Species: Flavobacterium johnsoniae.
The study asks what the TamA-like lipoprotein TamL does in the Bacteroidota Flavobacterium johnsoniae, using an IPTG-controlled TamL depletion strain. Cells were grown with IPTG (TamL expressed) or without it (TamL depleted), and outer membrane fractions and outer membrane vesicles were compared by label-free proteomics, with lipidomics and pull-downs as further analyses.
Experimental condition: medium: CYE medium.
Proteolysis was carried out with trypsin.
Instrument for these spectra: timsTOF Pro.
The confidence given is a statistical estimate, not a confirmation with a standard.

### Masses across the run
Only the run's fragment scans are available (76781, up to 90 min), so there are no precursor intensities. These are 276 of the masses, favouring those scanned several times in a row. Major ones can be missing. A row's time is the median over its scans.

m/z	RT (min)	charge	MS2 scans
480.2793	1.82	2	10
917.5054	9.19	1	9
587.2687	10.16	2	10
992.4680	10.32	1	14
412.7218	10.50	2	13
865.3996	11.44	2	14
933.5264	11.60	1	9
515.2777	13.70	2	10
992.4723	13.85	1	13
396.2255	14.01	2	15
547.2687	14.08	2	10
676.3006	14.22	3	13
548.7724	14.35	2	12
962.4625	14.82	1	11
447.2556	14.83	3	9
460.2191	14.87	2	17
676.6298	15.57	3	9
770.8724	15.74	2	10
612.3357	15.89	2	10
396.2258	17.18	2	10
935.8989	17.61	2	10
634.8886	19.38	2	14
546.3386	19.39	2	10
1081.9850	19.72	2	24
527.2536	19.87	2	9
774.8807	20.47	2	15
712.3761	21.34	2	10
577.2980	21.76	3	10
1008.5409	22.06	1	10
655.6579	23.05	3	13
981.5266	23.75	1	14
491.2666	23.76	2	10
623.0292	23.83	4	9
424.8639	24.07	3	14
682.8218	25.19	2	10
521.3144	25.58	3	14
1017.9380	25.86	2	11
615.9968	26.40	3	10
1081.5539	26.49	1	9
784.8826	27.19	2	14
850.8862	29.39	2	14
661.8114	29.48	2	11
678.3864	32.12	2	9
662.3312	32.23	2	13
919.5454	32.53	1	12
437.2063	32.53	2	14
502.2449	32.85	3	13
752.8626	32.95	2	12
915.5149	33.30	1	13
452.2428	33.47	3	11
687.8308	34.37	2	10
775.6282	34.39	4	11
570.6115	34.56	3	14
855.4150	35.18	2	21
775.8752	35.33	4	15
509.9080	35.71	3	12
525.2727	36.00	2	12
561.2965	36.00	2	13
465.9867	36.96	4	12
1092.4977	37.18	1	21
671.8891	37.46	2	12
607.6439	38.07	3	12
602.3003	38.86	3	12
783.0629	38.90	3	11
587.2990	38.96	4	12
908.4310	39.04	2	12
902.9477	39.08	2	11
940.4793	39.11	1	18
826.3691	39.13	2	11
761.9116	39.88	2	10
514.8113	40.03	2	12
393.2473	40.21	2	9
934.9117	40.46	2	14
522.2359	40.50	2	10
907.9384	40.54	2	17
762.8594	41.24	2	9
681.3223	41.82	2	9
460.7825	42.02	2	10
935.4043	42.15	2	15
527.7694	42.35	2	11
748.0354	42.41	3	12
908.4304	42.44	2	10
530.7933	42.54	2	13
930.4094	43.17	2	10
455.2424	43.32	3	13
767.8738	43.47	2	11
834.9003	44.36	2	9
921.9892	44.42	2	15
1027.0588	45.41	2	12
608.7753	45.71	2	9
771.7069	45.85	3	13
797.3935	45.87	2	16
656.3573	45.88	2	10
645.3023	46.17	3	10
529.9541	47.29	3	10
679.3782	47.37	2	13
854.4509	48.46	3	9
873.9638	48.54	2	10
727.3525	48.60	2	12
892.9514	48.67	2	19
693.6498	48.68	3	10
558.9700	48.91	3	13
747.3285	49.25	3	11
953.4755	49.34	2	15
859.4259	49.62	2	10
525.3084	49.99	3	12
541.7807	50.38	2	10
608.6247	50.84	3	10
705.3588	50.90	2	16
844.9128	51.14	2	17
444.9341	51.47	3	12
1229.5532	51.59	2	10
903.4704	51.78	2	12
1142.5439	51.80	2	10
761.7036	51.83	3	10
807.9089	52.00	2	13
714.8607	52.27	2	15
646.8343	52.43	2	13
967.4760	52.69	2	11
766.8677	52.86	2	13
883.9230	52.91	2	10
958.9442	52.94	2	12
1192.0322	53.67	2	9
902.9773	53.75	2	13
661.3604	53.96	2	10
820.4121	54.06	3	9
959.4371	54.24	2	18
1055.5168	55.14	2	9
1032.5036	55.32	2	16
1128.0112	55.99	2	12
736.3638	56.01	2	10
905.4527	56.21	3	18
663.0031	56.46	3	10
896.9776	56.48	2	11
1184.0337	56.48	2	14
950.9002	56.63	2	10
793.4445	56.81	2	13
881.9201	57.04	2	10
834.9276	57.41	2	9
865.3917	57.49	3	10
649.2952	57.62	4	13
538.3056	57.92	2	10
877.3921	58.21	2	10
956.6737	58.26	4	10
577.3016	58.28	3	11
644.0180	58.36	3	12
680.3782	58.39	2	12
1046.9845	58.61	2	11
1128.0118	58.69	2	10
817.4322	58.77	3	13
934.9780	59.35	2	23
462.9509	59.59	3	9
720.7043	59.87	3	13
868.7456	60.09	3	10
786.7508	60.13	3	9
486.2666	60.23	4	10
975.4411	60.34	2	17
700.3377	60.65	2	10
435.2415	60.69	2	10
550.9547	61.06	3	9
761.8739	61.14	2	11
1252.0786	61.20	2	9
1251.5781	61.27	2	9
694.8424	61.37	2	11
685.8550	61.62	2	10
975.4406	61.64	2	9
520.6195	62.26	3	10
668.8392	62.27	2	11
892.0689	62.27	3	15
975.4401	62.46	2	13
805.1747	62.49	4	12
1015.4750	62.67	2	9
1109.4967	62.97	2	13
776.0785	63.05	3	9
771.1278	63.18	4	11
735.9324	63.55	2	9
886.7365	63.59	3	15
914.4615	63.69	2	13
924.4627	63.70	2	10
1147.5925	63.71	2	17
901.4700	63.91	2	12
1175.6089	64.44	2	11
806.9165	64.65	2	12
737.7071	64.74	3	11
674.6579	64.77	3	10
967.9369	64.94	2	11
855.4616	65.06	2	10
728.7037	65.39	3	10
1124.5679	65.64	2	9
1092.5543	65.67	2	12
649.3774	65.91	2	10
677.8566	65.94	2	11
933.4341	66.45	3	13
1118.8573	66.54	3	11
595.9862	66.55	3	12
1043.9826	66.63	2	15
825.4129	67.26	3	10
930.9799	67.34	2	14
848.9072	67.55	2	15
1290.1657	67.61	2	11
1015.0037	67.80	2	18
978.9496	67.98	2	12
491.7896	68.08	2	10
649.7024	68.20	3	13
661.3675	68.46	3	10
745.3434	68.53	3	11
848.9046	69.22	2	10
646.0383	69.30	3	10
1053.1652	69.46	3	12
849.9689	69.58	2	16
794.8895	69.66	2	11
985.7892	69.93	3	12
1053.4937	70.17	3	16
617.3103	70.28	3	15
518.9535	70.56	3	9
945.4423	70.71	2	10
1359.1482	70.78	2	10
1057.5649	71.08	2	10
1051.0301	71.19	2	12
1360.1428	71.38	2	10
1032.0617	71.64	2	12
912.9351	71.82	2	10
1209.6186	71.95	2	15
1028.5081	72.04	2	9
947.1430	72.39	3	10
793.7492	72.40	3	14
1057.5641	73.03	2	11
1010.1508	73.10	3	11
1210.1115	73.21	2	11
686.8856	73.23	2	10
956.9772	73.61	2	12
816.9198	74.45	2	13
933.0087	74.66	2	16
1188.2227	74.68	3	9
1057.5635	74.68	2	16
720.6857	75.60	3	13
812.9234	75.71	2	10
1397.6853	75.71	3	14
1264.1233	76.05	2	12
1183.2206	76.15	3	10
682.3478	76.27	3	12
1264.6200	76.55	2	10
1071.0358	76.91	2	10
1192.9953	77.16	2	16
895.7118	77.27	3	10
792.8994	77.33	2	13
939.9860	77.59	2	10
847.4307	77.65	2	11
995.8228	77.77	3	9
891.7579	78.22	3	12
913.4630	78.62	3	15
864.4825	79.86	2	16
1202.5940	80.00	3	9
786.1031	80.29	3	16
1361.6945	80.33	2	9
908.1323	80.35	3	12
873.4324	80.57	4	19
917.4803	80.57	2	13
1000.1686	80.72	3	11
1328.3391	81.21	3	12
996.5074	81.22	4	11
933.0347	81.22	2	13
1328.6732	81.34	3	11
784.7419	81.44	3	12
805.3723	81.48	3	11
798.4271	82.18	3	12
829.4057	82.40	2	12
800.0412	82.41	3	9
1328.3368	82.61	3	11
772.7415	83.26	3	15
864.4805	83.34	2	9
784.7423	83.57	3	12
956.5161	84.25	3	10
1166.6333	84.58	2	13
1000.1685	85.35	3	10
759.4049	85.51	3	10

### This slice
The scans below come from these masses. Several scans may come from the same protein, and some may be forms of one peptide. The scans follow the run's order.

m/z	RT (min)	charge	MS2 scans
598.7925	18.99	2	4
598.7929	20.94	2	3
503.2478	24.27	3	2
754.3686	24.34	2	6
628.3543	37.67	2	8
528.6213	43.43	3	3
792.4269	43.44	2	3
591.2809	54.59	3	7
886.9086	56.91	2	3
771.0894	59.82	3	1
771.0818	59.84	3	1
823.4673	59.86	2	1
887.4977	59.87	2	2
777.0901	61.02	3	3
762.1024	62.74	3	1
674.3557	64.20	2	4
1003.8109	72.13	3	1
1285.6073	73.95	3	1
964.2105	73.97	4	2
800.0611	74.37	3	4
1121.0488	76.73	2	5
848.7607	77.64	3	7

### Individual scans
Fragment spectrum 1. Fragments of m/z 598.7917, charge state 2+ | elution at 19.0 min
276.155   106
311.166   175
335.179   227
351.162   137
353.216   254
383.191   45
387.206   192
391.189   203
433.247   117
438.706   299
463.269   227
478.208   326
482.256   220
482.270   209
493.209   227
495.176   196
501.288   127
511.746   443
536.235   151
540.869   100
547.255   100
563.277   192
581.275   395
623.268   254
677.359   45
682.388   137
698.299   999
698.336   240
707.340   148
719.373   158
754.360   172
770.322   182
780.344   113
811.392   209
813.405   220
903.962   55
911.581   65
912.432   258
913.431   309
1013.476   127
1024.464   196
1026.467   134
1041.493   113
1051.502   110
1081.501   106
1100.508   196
Sequence: VGQTLGYSN[Deamidated]EK (prob. 95%)
From: TonB-linked outer membrane protein, SusC/RagA family (SAMN05444388_101374, A0A1M5GE35)
Fragment matches: 276.155: y2, 391.189: y3, 478.208: y4, 698.299: y6, 811.392: y7, 912.432: y8, 719.373: b7, 623.268: y5-H2O, 511.746: y9-H2O++, 482.256: b5-NH3, 495.176: int. YSN[Deamidated]E

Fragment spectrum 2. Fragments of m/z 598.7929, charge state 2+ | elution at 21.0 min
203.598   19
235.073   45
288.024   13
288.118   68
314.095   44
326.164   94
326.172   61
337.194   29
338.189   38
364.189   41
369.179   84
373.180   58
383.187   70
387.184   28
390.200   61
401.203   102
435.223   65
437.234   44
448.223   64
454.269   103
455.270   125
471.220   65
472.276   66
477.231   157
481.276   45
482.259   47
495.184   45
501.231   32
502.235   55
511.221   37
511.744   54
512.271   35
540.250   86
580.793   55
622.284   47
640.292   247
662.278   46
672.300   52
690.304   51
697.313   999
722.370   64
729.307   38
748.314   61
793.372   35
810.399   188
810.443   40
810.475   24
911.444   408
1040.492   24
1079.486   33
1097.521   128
Sequence: VGQ[Deamidated]TLGYSNEK (prob. 99%)
From: TonB-linked outer membrane protein, SusC/RagA family (SAMN05444388_101374, A0A1M5GE35)
Fragment matches: 390.200: y3, 477.231: y4, 640.292: y5, 697.313: y6, 810.399: y7, 911.444: y8, 1040.492: y9, 1097.521: y10, 387.184: b4, 622.284: y5-H2O, 793.372: y7-NH3, 511.744: y9-H2O++, 1079.486: y10-H2O, 540.250: y10-H2O++, 369.179: b4-H2O, 482.259: b5-H2O, 288.118: int. GQ[Deamidated]T, 401.203: int. GQ[Deamidated]TL, 435.223: int. TLGY

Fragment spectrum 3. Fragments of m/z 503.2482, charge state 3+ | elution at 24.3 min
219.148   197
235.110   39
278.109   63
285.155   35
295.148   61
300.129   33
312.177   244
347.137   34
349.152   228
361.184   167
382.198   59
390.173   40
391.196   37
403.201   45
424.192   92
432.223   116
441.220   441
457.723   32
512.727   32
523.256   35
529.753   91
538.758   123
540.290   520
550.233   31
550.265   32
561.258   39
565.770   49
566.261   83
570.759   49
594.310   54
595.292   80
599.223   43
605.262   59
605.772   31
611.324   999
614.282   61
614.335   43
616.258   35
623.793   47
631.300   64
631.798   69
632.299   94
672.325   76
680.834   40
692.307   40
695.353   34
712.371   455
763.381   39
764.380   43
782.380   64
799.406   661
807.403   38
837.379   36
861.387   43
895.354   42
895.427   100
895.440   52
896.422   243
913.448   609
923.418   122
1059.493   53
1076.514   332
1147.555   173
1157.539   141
Sequence: FVNAYNSTAVEHR (prob. 99%)
From: TonB-linked outer membrane protein, SusC/RagA family (SAMN05444388_101374, A0A1M5GE35)
Fragment matches: 312.177: y2, 441.220: y3, 540.290: y4, 611.324: y5, 712.371: y6, 799.406: y7, 913.448: y8, 1076.514: y9, 538.758: y9++, 1147.555: y10, 631.300: y11++, 680.834: y12++, 361.184: b3, 432.223: b4, 595.292: b5, 295.148: y2-NH3, 424.192: y3-NH3, 523.256: y4-NH3, 695.353: y6-NH3, 782.380: y7-NH3, 391.196: y7-H2O++, 895.440: y8-H2O, 896.422: y8-NH3, 1059.493: y9-NH3, 529.753: y9-H2O++, 565.770: y10-NH3++, 672.325: y12-NH3++, 692.307: b6-NH3, 219.148: a2, 235.110: int. AY, 285.155: int. VNA, 349.152: int. NAY, 631.798: y11++ iso1, 632.299: y11++ iso2

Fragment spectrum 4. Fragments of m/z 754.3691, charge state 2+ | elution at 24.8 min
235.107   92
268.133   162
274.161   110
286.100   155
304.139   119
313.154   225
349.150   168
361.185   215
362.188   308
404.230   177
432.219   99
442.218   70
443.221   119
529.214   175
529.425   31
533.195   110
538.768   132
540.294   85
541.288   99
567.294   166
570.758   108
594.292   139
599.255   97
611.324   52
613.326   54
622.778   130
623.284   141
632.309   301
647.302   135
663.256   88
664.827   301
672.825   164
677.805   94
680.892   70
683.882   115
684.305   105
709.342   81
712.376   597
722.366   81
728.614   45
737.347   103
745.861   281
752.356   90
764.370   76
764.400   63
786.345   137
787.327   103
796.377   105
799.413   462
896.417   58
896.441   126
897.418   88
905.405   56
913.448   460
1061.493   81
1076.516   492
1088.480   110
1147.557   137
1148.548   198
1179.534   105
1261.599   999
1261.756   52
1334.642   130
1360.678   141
The same neutral mass as scan 3, at another charge. Recurring here: scan 3's y4, y5, y6, y7, y8, y9, y9++ and y10.
Sequence: FVNAYNSTAVEHR (prob. 99%)
From: TonB-linked outer membrane protein, SusC/RagA family (SAMN05444388_101374, A0A1M5GE35)
Fragment matches: 540.294: y4, 611.324: y5, 712.376: y6, 799.413: y7, 913.448: y8, 1076.516: y9, 538.768: y9++, 1147.557: y10, 1261.599: y11, 1360.678: y12, 361.185: b3, 432.219: b4, 709.342: b6, 796.377: b7, 897.418: b8, 594.292: y5-NH3, 896.417: y8-NH3, 622.778: y11-NH3++, 1179.534: b11-NH3, 404.230: a4, 745.861: p-NH3++, 235.107: int. AY, 349.150: int. NAY, 623.284: y11-NH3++ iso1

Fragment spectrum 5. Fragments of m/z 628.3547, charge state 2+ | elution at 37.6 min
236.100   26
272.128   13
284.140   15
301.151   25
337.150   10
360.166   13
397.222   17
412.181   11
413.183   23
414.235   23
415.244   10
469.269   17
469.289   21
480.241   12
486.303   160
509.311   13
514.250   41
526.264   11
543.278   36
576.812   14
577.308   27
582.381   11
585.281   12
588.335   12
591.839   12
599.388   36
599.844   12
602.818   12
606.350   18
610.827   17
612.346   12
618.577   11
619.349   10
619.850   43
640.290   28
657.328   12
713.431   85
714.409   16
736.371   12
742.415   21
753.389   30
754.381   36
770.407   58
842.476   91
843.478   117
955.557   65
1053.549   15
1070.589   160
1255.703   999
Sequence: GKDLENLPITR (prob. 99%)
From: TonB-linked outer membrane protein, SusC/RagA family (SAMN05444388_101374, A0A1M5GE35)
Fragment matches: 486.303: y4, 599.388: y5, 713.431: y6, 842.476: y7, 955.557: y8, 1070.589: y9, 599.844: y10++, 301.151: b3, 414.235: b4, 543.278: b5, 770.407: b7, 1053.549: y9-NH3, 640.290: b6-NH3, 742.415: a7, 619.349: p-H2O++, 1255.703: p

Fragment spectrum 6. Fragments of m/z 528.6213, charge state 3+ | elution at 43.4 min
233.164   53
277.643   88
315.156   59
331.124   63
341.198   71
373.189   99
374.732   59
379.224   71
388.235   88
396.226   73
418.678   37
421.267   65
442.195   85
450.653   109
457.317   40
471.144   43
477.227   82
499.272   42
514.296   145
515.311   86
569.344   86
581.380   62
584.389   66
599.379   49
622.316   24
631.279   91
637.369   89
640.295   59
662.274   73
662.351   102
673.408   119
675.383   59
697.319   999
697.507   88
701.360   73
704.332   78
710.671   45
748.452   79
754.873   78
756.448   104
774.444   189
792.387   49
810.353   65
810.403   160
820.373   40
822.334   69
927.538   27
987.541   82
Relative to scan 2, this peptide measures about 387.27 Da heavier. The peaks in common include scan 2's y4, y5, y6 and y7. Moved by the same mass: scan 2's b4 to 774.444 (b7 here).
Sequence: FIKVGQTLGYSNEK (prob. 90%)
From: TonB-linked outer membrane protein, SusC/RagA family (SAMN05444388_101374, A0A1M5GE35)
Fragment matches: 477.227: y4, 640.295: y5, 697.319: y6, 810.403: y7, 662.351: y12++, 673.408: b6, 774.444: b7, 792.387: y7-H2O, 756.448: b7-H2O, 927.538: b9-NH3, 233.164: a2, 331.124: int. SNE

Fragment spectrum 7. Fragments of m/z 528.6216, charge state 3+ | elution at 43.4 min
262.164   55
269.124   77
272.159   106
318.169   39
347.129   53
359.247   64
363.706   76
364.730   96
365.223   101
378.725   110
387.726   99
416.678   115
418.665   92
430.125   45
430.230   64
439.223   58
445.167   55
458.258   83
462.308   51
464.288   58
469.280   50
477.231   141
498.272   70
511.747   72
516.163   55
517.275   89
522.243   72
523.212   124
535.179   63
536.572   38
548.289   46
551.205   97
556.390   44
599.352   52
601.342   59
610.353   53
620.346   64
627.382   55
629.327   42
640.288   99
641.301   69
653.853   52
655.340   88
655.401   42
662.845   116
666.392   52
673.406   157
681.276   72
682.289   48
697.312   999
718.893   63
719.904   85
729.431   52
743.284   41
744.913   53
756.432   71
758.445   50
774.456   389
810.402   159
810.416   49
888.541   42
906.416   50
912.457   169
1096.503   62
The same precursor as scan 6 and at about the same time. Recurring here: scan 6's b6, b7, y4, y5, y6 and y7.
Sequence: FIKVGQTLGYSNEK (prob. 90%)
From: TonB-linked outer membrane protein, SusC/RagA family (SAMN05444388_101374, A0A1M5GE35)
Fragment matches: 477.231: y4, 640.288: y5, 697.312: y6, 810.402: y7, 718.893: y13++, 673.406: b6, 774.456: b7, 387.726: b7++, 511.747: y9-NH3++, 655.401: b6-H2O, 756.432: b7-H2O, 378.725: b7-H2O++, 272.159: int. TLG

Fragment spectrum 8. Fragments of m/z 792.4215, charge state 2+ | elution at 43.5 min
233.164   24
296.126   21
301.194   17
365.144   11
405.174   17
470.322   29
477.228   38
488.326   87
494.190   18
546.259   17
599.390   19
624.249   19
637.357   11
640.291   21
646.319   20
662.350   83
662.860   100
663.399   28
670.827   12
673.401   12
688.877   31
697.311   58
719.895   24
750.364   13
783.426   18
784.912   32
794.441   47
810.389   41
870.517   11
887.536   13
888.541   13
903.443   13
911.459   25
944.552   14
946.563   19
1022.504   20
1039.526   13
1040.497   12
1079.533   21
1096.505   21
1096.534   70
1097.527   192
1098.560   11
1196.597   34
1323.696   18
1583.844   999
Same neutral mass as scan 6, in a different charge state and at about the same time. The peaks in common include that scan's b6, y4, y5, y6, y7 and y12++.
Sequence: FIKVGQTLGYSNEK (prob. 99%)
From: TonB-linked outer membrane protein, SusC/RagA family (SAMN05444388_101374, A0A1M5GE35)
Fragment matches: 477.228: y4, 640.291: y5, 697.311: y6, 810.389: y7, 911.459: y8, 1096.534: y10, 1323.696: y12, 662.350: y12++, 488.326: b4, 673.401: b6, 887.536: b8, 944.552: b9, 470.322: b4-H2O, 870.517: b8-NH3, 233.164: a2, 783.426: p-H2O++, 1583.844: p, 365.144: int. YSN, 494.190: int. YSNE, 888.541: b8 iso1

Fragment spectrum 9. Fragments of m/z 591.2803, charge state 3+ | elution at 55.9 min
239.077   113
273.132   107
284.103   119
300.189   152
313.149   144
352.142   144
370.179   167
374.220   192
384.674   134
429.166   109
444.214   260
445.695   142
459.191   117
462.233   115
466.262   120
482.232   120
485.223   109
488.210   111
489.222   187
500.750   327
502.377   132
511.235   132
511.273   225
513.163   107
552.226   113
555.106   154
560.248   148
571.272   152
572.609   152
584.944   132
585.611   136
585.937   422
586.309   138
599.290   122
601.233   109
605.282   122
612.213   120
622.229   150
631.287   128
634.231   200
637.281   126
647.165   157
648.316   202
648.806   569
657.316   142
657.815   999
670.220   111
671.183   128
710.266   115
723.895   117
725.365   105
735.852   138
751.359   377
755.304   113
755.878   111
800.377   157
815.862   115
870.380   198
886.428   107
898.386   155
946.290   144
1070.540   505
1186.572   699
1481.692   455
Sequence: GTNWQDAIFNNHAQR (prob. 90%)
From: TonB-linked outer membrane protein, SusC/RagA family (SAMN05444388_101374, A0A1M5GE35)
Fragment matches: 374.220: y3, 511.273: y4, 370.179: y6++, 886.428: y7, 1070.540: y9, 657.316: y11++, 459.191: b4, 648.316: y11-H2O++, 648.806: y11-NH3++, 1481.692: y12-H2O, 755.304: b7-H2O, 585.611: p-NH3+++

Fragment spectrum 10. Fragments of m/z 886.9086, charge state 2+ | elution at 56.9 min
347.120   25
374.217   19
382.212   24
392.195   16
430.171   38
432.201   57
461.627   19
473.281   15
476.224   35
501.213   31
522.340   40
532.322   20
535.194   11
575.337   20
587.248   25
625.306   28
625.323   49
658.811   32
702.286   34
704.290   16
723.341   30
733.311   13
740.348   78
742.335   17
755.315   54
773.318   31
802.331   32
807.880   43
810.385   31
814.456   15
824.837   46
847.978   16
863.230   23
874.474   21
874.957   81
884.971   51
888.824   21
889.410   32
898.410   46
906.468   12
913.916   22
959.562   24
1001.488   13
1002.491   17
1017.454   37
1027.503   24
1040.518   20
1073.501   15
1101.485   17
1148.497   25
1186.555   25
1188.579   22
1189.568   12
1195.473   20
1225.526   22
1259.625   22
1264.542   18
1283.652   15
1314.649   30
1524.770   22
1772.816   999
Sequence: GTNWQDAIFN[Deamidated]NHAQR (prob. 80%)
From: TonB-linked outer membrane protein, SusC/RagA family (SAMN05444388_101374, A0A1M5GE35), if the peptide is right
Fragment matches: 374.217: y3, 625.323: y5, 740.348: y6, 1186.555: y10, 807.880: y13++, 587.248: b5, 702.286: b6, 773.318: b7, 1148.497: b10, 742.335: y12-NH3++, 755.315: b7-H2O, 1772.816: p

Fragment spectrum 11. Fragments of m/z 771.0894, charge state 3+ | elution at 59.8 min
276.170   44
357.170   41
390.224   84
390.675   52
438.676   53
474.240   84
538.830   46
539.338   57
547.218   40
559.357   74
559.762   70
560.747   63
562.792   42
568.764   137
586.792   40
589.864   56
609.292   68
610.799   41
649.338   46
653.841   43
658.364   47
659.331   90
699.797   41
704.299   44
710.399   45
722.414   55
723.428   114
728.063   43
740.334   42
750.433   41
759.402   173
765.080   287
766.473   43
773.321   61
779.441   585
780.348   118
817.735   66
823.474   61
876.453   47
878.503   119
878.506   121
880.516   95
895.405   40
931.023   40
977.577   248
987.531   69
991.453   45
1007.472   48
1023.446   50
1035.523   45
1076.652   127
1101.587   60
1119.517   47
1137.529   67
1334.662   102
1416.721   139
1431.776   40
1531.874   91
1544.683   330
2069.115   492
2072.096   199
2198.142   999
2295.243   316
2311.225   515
Sequence: LQ[Ammonia-loss]PESQNLNEVVVVGYGVQKK (prob. 30%); or LQPESQ[Ammonia-loss]NLNEVVVVGYGVQKK (prob. 5%)
These differ only in where the modification sits.
From: TonB-linked outer membrane protein, SusC/RagA family (SAMN05444388_101374, A0A1M5GE35), if the peptide is right
Fragment matches, assuming the first: 559.357: y5, 722.414: y6, 779.441: y7, 390.224: y7++, 878.506: y8, 977.577: y9, 1076.652: y10, 538.830: y10++, 1531.874: y14, 823.474: y15++, 931.023: y17++, 2198.142: y20, 780.348: b7, 1007.472: b9, 1334.662: b12, 878.503: y16-H2O++, 2069.115: y19-H2O, 1119.517: b10-NH3, 1416.721: b13-NH3, 765.080: p-H2O+++, 2311.225: p

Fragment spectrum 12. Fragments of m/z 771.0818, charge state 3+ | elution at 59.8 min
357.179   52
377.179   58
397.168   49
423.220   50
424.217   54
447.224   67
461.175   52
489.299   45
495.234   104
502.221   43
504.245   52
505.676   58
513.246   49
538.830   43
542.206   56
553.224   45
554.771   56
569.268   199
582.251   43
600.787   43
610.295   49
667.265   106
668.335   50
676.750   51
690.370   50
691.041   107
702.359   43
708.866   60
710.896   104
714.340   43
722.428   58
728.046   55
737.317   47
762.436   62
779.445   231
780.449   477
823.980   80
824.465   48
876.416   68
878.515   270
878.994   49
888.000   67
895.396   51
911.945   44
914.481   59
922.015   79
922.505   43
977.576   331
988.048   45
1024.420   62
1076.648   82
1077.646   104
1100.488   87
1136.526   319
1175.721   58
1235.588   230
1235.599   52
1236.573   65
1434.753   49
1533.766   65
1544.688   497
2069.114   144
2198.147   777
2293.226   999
Sequence: LQPESQN[Ammonia-loss]LNEVVVVGYGVQKK (prob. 25%); or LQPESQ[Ammonia-loss]NLNEVVVVGYGVQKK (prob. 15%)
These differ only in where the modification sits.
From: TonB-linked outer membrane protein, SusC/RagA family (SAMN05444388_101374, A0A1M5GE35), if the peptide is right
Fragment matches, assuming the first: 722.428: y6, 779.445: y7, 878.515: y8, 977.576: y9, 489.299: y9++, 1076.648: y10, 538.830: y10++, 1175.721: y11, 878.994: y16++, 922.505: y17++, 2198.147: y20, 1136.526: b10, 1235.588: b11, 876.416: b8-NH3, 357.179: int. LNE, 1077.646: y10 iso1

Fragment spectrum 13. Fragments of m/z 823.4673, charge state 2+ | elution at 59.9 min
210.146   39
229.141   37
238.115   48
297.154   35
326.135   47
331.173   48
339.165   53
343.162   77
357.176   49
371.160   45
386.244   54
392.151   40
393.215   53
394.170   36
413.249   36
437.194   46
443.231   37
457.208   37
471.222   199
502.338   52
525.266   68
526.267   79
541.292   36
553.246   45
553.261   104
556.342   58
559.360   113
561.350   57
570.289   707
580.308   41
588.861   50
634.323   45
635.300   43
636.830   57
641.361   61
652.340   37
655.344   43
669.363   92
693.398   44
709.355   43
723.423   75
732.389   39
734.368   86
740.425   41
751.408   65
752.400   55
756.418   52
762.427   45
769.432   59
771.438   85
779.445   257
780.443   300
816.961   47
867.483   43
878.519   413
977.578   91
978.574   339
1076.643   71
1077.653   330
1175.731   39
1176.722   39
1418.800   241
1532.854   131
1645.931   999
Sequence: NLNEVVVVGYGVQKK (prob. 95%)
From: TonB-linked outer membrane protein, SusC/RagA family (SAMN05444388_101374, A0A1M5GE35)
Fragment matches: 502.338: y4, 559.360: y5, 779.445: y7, 878.519: y8, 977.578: y9, 1076.643: y10, 1175.731: y11, 1418.800: y13, 471.222: b4, 570.289: b5, 669.363: b6, 867.483: b8, 386.244: y3-NH3, 762.427: y7-NH3, 553.261: b5-NH3, 652.340: b6-NH3, 751.408: b7-NH3, 641.361: a6, 1645.931: p, 339.165: int. LNE-H2O, 343.162: int. NEV, 357.176: int. LNE

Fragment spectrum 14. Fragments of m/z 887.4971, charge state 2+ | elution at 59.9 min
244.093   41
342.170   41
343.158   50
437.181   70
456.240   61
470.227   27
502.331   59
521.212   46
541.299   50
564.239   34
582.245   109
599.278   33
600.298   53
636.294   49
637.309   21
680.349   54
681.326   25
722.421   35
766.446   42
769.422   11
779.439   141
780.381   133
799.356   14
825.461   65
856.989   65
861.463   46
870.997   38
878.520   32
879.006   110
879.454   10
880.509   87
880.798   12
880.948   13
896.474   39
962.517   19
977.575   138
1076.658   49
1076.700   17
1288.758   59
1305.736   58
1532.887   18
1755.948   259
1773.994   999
Compared with scan 13, this peptide measures about 128.06 Da heavier. Recurring here: that scan's y4, y7, y8, y9 and y10. Moved by the same mass: that scan's b4 to 599.278 (b5 here).
Sequence: QNLNEVVVVGYGVQKK (prob. 99%)
From: TonB-linked outer membrane protein, SusC/RagA family (SAMN05444388_101374, A0A1M5GE35)
Fragment matches: 502.331: y4, 722.421: y6, 779.439: y7, 878.520: y8, 977.575: y9, 1076.658: y10, 766.446: y14++, 470.227: b4, 599.278: b5, 896.474: b8, 582.245: b5-NH3, 680.349: b6-H2O, 681.326: b6-NH3, 780.381: b7-NH3, 879.454: b8-NH3, 1773.994: p, 343.158: int. NEV

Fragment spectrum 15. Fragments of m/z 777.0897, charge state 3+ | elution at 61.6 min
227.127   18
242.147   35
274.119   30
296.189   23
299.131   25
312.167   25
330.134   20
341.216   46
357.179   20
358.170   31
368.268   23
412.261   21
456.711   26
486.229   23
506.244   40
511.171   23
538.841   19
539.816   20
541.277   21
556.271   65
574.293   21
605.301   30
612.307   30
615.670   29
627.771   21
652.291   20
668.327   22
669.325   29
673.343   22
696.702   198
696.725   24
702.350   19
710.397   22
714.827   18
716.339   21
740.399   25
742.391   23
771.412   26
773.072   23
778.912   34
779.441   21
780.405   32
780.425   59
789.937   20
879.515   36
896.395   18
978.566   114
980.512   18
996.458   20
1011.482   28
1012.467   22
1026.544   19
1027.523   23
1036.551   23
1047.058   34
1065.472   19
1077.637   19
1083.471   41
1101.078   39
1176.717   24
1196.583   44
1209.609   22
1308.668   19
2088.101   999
Sequence: LQPESQNLNEVVVVGYGVQ[Deamidated]KK (prob. 70%)
From: TonB-linked outer membrane protein, SusC/RagA family (SAMN05444388_101374, A0A1M5GE35), if the peptide is right
Fragment matches: 780.425: y7, 978.566: y9, 1077.637: y10, 1176.717: y11, 710.397: y13++, 2088.101: y19, 696.702: y19+++, 242.147: b2, 771.412: p-NH3+++, 357.179: int. LNE, 669.325: int. PESQNL

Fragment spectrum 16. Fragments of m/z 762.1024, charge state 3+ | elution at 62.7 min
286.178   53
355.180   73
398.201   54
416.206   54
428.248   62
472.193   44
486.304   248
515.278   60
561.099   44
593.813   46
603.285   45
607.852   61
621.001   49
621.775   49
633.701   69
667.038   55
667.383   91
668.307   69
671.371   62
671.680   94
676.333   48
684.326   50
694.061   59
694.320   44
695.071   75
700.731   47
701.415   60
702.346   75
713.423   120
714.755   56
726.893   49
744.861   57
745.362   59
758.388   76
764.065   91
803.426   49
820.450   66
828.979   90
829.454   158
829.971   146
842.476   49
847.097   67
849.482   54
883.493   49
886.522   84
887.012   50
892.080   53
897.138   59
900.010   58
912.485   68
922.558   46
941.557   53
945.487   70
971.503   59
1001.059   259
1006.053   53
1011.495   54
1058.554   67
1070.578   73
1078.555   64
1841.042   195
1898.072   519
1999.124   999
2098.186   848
Against scan 5, this peptide measures about 1028.59 Da heavier. The peaks in common include scan 5's y4, y6, y7 and y9.
Sequence: SVVTGAISSVKGKDLENLPITR (prob. 90%)
From: TonB-linked outer membrane protein, SusC/RagA family (SAMN05444388_101374, A0A1M5GE35)
Fragment matches: 486.304: y4, 713.423: y6, 842.476: y7, 1070.578: y9, 828.979: y15++, 1841.042: y17, 1898.072: y18, 1999.124: y19, 2098.186: y20, 286.178: b3, 515.278: b6, 607.852: b13++, 900.010: b18++, 820.450: y15-NH3++, 883.493: b10-H2O

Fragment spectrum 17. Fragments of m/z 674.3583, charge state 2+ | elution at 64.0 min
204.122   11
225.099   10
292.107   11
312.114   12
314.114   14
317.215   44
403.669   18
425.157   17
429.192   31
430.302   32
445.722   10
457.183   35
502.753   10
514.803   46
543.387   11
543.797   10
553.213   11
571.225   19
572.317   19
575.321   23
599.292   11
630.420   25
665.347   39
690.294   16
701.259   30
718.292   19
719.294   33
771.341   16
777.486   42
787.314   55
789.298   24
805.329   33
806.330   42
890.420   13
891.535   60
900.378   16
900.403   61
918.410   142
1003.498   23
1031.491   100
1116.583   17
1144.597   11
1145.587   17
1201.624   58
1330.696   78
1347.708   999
Sequence: FGDHNFSILIGK (prob. 99%)
From: TonB-linked outer membrane protein, SusC/RagA family (SAMN05444388_101374, A0A1M5GE35)
Fragment matches: 317.215: y3, 430.302: y4, 543.387: y5, 630.420: y6, 777.486: y7, 891.535: y8, 514.803: y9++, 572.317: y10++, 457.183: b4, 571.225: b5, 718.292: b6, 805.329: b7, 918.410: b8, 1031.491: b9, 1144.597: b10, 1201.624: b11, 553.213: b5-H2O, 701.259: b6-NH3, 787.314: b7-H2O, 900.403: b8-H2O, 890.420: a8, 1003.498: a9, 1116.583: a10, 665.347: p-H2O++, 1347.708: p

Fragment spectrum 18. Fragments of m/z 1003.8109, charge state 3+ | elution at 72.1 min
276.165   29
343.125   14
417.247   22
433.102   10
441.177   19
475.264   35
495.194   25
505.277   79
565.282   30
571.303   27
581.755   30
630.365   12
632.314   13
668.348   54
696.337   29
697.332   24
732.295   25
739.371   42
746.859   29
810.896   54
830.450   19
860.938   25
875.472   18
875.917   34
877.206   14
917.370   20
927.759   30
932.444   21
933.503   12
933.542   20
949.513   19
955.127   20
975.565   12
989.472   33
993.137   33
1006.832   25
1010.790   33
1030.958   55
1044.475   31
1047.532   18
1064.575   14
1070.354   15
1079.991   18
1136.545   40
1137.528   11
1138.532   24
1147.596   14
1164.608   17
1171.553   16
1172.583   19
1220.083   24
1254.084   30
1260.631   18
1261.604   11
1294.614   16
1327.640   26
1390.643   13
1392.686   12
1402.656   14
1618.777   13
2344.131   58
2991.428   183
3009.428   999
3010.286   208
Sequence: DANGHYYGISTIVTQE[Dehydrated]NTNPLAYTQTR (prob. 25%); or DANGHYYGISTIVTQENT[Dehydrated]NPLAYTQTR (prob. 10%)
These differ only in where the modification sits.
From: TonB-linked outer membrane protein, SusC/RagA family (SAMN05444388_101374, A0A1M5GE35), if the peptide is right
Fragment matches, assuming the first: 276.165: y2, 505.277: y4, 668.348: y5, 739.371: y6, 949.513: y8, 475.264: y8++, 1164.608: y10, 1618.777: y14, 495.194: b5, 696.337: b13++, 746.859: b14++, 810.896: b15++, 1030.958: b19++, 1171.553: b22++, 1147.596: y10-NH3, 1260.631: y11-H2O, 1261.604: y11-NH3, 581.755: b11-NH3++, 1294.614: b24-H2O++, 3009.428: p, 441.177: int. E[Dehydrated]NTN

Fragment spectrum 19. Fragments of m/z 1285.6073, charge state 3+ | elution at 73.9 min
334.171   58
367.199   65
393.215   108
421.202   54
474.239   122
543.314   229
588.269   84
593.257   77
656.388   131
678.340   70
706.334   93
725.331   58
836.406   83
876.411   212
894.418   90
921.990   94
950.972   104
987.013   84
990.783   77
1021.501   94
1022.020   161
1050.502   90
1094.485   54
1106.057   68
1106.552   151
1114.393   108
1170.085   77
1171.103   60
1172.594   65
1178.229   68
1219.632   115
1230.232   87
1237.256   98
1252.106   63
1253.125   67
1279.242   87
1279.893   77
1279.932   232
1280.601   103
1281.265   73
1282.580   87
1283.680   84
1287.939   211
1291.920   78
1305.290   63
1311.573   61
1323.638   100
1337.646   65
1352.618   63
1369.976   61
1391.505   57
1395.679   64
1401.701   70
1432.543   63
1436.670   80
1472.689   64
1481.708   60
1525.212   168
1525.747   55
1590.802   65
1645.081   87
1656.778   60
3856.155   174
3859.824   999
Sequence: GTYVDGITSGNDATYQGIPATTHDEASFN[Deamidated]VDIPLADK (prob. 80%)
From: TonB-linked outer membrane protein, SusC/RagA family (SAMN05444388_101374, A0A1M5GE35), if the peptide is right
Fragment matches: 543.314: y5, 656.388: y6, 1219.632: y11, 836.406: y15++, 1021.501: y19++, 1106.552: y21++, 1252.106: y23++, 1395.679: y26++, 421.202: b4, 593.257: b6, 706.334: b7, 894.418: b9, 1352.618: b14, 1401.701: y13-H2O, 1472.689: y28-NH3++, 876.411: b9-H2O, 393.215: a4, 1279.932: p-NH3+++

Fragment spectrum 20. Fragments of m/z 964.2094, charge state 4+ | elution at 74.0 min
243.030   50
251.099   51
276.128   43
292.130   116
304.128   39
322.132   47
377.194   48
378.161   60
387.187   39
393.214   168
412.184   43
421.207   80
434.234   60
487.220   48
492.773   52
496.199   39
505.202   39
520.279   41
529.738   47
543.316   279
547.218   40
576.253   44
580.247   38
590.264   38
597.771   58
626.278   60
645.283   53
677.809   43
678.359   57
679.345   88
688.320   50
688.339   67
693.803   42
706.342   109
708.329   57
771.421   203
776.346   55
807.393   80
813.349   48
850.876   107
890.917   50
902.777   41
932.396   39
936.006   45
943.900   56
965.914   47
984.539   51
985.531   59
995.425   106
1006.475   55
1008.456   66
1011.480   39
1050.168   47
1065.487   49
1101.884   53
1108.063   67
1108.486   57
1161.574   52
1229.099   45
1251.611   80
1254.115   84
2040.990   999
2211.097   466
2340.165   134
Sequence: GTYVDGITSGNDATYQGIPATTHDEASFNVDIPLADK (prob. 90%)
From: TonB-linked outer membrane protein, SusC/RagA family (SAMN05444388_101374, A0A1M5GE35)
Fragment matches: 543.316: y5, 771.421: y7, 984.539: y9, 492.773: y9++, 2040.990: y19, 2211.097: y21, 1251.611: y23++, 1050.168: y30+++, 421.207: b4, 706.342: b7, 807.393: b8, 1065.487: b11, 1161.574: y22-NH3++, 304.128: b3-H2O, 688.339: b7-H2O, 393.214: a4, 292.130: int. YQ, 387.187: int. DGIT

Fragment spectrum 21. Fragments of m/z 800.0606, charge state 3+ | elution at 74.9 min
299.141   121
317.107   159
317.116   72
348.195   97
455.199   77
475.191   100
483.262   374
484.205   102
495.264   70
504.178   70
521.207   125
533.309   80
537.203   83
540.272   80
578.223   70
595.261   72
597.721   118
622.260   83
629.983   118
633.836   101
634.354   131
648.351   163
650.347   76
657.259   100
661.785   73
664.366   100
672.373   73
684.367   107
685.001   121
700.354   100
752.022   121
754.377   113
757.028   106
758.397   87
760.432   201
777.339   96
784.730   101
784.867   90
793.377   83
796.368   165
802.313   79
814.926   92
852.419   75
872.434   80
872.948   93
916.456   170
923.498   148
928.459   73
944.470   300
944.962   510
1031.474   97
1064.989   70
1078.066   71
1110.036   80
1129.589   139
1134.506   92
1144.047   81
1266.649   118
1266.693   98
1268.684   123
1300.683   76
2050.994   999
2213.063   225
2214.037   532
Sequence: LAYYGSDNFTPVFYLN[Deamidated]GATKR (prob. 90%)
From: TonB-linked outer membrane protein, SusC/RagA family (SAMN05444388_101374, A0A1M5GE35)
Fragment matches: 760.432: y7, 923.498: y8, 1266.693: y11, 633.836: y11++, 684.367: y12++, 814.926: y14++, 872.434: y15++, 944.470: y17++, 2050.994: y18, 2214.037: y19, 348.195: b3, 317.107: int. SDN

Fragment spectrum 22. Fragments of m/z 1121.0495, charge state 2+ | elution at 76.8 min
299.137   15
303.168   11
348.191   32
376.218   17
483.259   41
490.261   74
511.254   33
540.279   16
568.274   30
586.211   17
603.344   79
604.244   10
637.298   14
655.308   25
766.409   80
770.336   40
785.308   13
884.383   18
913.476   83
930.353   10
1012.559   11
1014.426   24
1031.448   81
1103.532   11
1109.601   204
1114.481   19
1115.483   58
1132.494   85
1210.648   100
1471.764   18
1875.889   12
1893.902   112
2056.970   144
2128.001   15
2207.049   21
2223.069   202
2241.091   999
Relative to scan 21, this peptide measures about 157.08 Da lighter. The peaks in common include that scan's b3. Shifted by that mass: scan 21's y7 to 603.344 (y6 here), y8 to 766.409 (y7 here), y11 to 1109.601 (y10 here), y18 to 1893.902 (y17 here), y19 to 2056.970 (y18 here).
Sequence: LAYYGSDNFTPVFYLNGATK (prob. 99%)
From: TonB-linked outer membrane protein, SusC/RagA family (SAMN05444388_101374, A0A1M5GE35)
Fragment matches: 376.218: y4, 490.261: y5, 603.344: y6, 766.409: y7, 913.476: y8, 1109.601: y10, 1210.648: y11, 1471.764: y13, 1893.902: y17, 2056.970: y18, 2128.001: y19, 348.191: b3, 511.254: b4, 568.274: b5, 655.308: b6, 770.336: b7, 884.383: b8, 1031.448: b9, 1132.494: b10, 1875.889: y17-H2O, 637.298: b6-H2O, 1014.426: b9-NH3, 1114.481: b10-H2O, 483.259: a4, 540.279: a5, 2241.091: p

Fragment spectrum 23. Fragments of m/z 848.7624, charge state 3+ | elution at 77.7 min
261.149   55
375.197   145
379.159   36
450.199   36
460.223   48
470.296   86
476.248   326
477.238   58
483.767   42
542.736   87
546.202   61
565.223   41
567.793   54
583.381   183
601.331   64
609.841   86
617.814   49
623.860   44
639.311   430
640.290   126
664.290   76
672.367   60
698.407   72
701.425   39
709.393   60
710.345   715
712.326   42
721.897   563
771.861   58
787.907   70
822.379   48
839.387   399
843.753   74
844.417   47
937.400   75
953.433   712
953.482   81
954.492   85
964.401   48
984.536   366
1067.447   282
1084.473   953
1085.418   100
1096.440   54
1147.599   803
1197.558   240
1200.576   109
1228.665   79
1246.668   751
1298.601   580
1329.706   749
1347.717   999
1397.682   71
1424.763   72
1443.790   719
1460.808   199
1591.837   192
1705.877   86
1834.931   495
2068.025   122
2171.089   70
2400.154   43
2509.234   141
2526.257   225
Sequence: KIDLLDASQYVTIMNEAYTNGGK (prob. 99%)
From: TonB-linked outer membrane protein, SusC/RagA family (SAMN05444388_101374, A0A1M5GE35)
Fragment matches: 375.197: y4, 476.248: y5, 639.311: y6, 710.345: y7, 839.387: y8, 953.433: y9, 1084.473: y10, 542.736: y10++, 1197.558: y11, 1298.601: y12, 1397.682: y13, 470.296: b4, 583.381: b5, 698.407: b6, 984.536: b9, 1147.599: b10, 1246.668: b11, 1347.717: b12, 1460.808: b13, 1591.837: b14, 1705.877: b15, 1834.931: b16, 953.482: b17++, 1067.447: y10-NH3, 771.861: y14-H2O++, 483.767: b9-H2O++, 1228.665: b11-H2O, 1329.706: b12-H2O, 1443.790: b13-NH3, 721.897: b13-H2O++, 787.907: b14-NH3++, 379.159: int. SQY, 450.199: int. ASQY, 460.223: int. TIMN

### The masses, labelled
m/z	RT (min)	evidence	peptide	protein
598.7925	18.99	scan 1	VGQTLGYSN[Deamidated]EK	TonB-linked outer membrane protein, SusC/RagA family (A0A1M5GE35)
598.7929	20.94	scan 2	VGQ[Deamidated]TLGYSNEK	TonB-linked outer membrane protein, SusC/RagA family (A0A1M5GE35)
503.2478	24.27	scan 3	FVNAYNSTAVEHR	TonB-linked outer membrane protein, SusC/RagA family (A0A1M5GE35)
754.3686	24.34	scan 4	FVNAYNSTAVEHR	TonB-linked outer membrane protein, SusC/RagA family (A0A1M5GE35)
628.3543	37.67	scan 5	GKDLENLPITR	TonB-linked outer membrane protein, SusC/RagA family (A0A1M5GE35)
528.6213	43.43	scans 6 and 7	FIKVGQTLGYSNEK	TonB-linked outer membrane protein, SusC/RagA family (A0A1M5GE35)
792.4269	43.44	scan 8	FIKVGQTLGYSNEK	TonB-linked outer membrane protein, SusC/RagA family (A0A1M5GE35)
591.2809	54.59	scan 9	GTNWQDAIFNNHAQR	TonB-linked outer membrane protein, SusC/RagA family (A0A1M5GE35)
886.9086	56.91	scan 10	GTNWQDAIFN[Deamidated]NHAQR (uncertain)	TonB-linked outer membrane protein, SusC/RagA family (A0A1M5GE35), if the peptide is right
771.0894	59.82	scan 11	LQ[Ammonia-loss]PESQNLNEVVVVGYGVQKK (only a guess)	TonB-linked outer membrane protein, SusC/RagA family (A0A1M5GE35), if the peptide is right
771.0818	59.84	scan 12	LQPESQN[Ammonia-loss]LNEVVVVGYGVQKK (only a guess)	TonB-linked outer membrane protein, SusC/RagA family (A0A1M5GE35), if the peptide is right
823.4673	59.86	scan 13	NLNEVVVVGYGVQKK	TonB-linked outer membrane protein, SusC/RagA family (A0A1M5GE35)
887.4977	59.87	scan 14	QNLNEVVVVGYGVQKK	TonB-linked outer membrane protein, SusC/RagA family (A0A1M5GE35)
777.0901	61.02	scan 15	LQPESQNLNEVVVVGYGVQ[Deamidated]KK (uncertain)	TonB-linked outer membrane protein, SusC/RagA family (A0A1M5GE35), if the peptide is right
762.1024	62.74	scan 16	SVVTGAISSVKGKDLENLPITR	TonB-linked outer membrane protein, SusC/RagA family (A0A1M5GE35)
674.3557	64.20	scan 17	FGDHNFSILIGK	TonB-linked outer membrane protein, SusC/RagA family (A0A1M5GE35)
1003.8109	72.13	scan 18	DANGHYYGISTIVTQE[Dehydrated]NTNPLAYTQTR (only a guess)	TonB-linked outer membrane protein, SusC/RagA family (A0A1M5GE35), if the peptide is right
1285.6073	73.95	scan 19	GTYVDGITSGNDATYQGIPATTHDEASFN[Deamidated]VDIPLADK (uncertain)	TonB-linked outer membrane protein, SusC/RagA family (A0A1M5GE35), if the peptide is right
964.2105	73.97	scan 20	GTYVDGITSGNDATYQGIPATTHDEASFNVDIPLADK	TonB-linked outer membrane protein, SusC/RagA family (A0A1M5GE35)
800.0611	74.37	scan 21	LAYYGSDNFTPVFYLN[Deamidated]GATKR	TonB-linked outer membrane protein, SusC/RagA family (A0A1M5GE35)
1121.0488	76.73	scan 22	LAYYGSDNFTPVFYLNGATK	TonB-linked outer membrane protein, SusC/RagA family (A0A1M5GE35)
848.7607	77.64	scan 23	KIDLLDASQYVTIMNEAYTNGGK	TonB-linked outer membrane protein, SusC/RagA family (A0A1M5GE35)

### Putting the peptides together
- Scans 1, 2, 3, 4, 5, 6, 7, 8, 9, 13, 14, 16, 17, 20, 21, 22 and 23: 13 peptides of TonB-linked outer membrane protein, SusC/RagA family (SAMN05444388_101374, A0A1M5GE35). These scans cover residues 100-137, 251-273, 292-306, 358-371, 480-500 and 527-588 of its 1049 residues. Scans 10, 11, 12, 15, 18 and 19 may belong here too.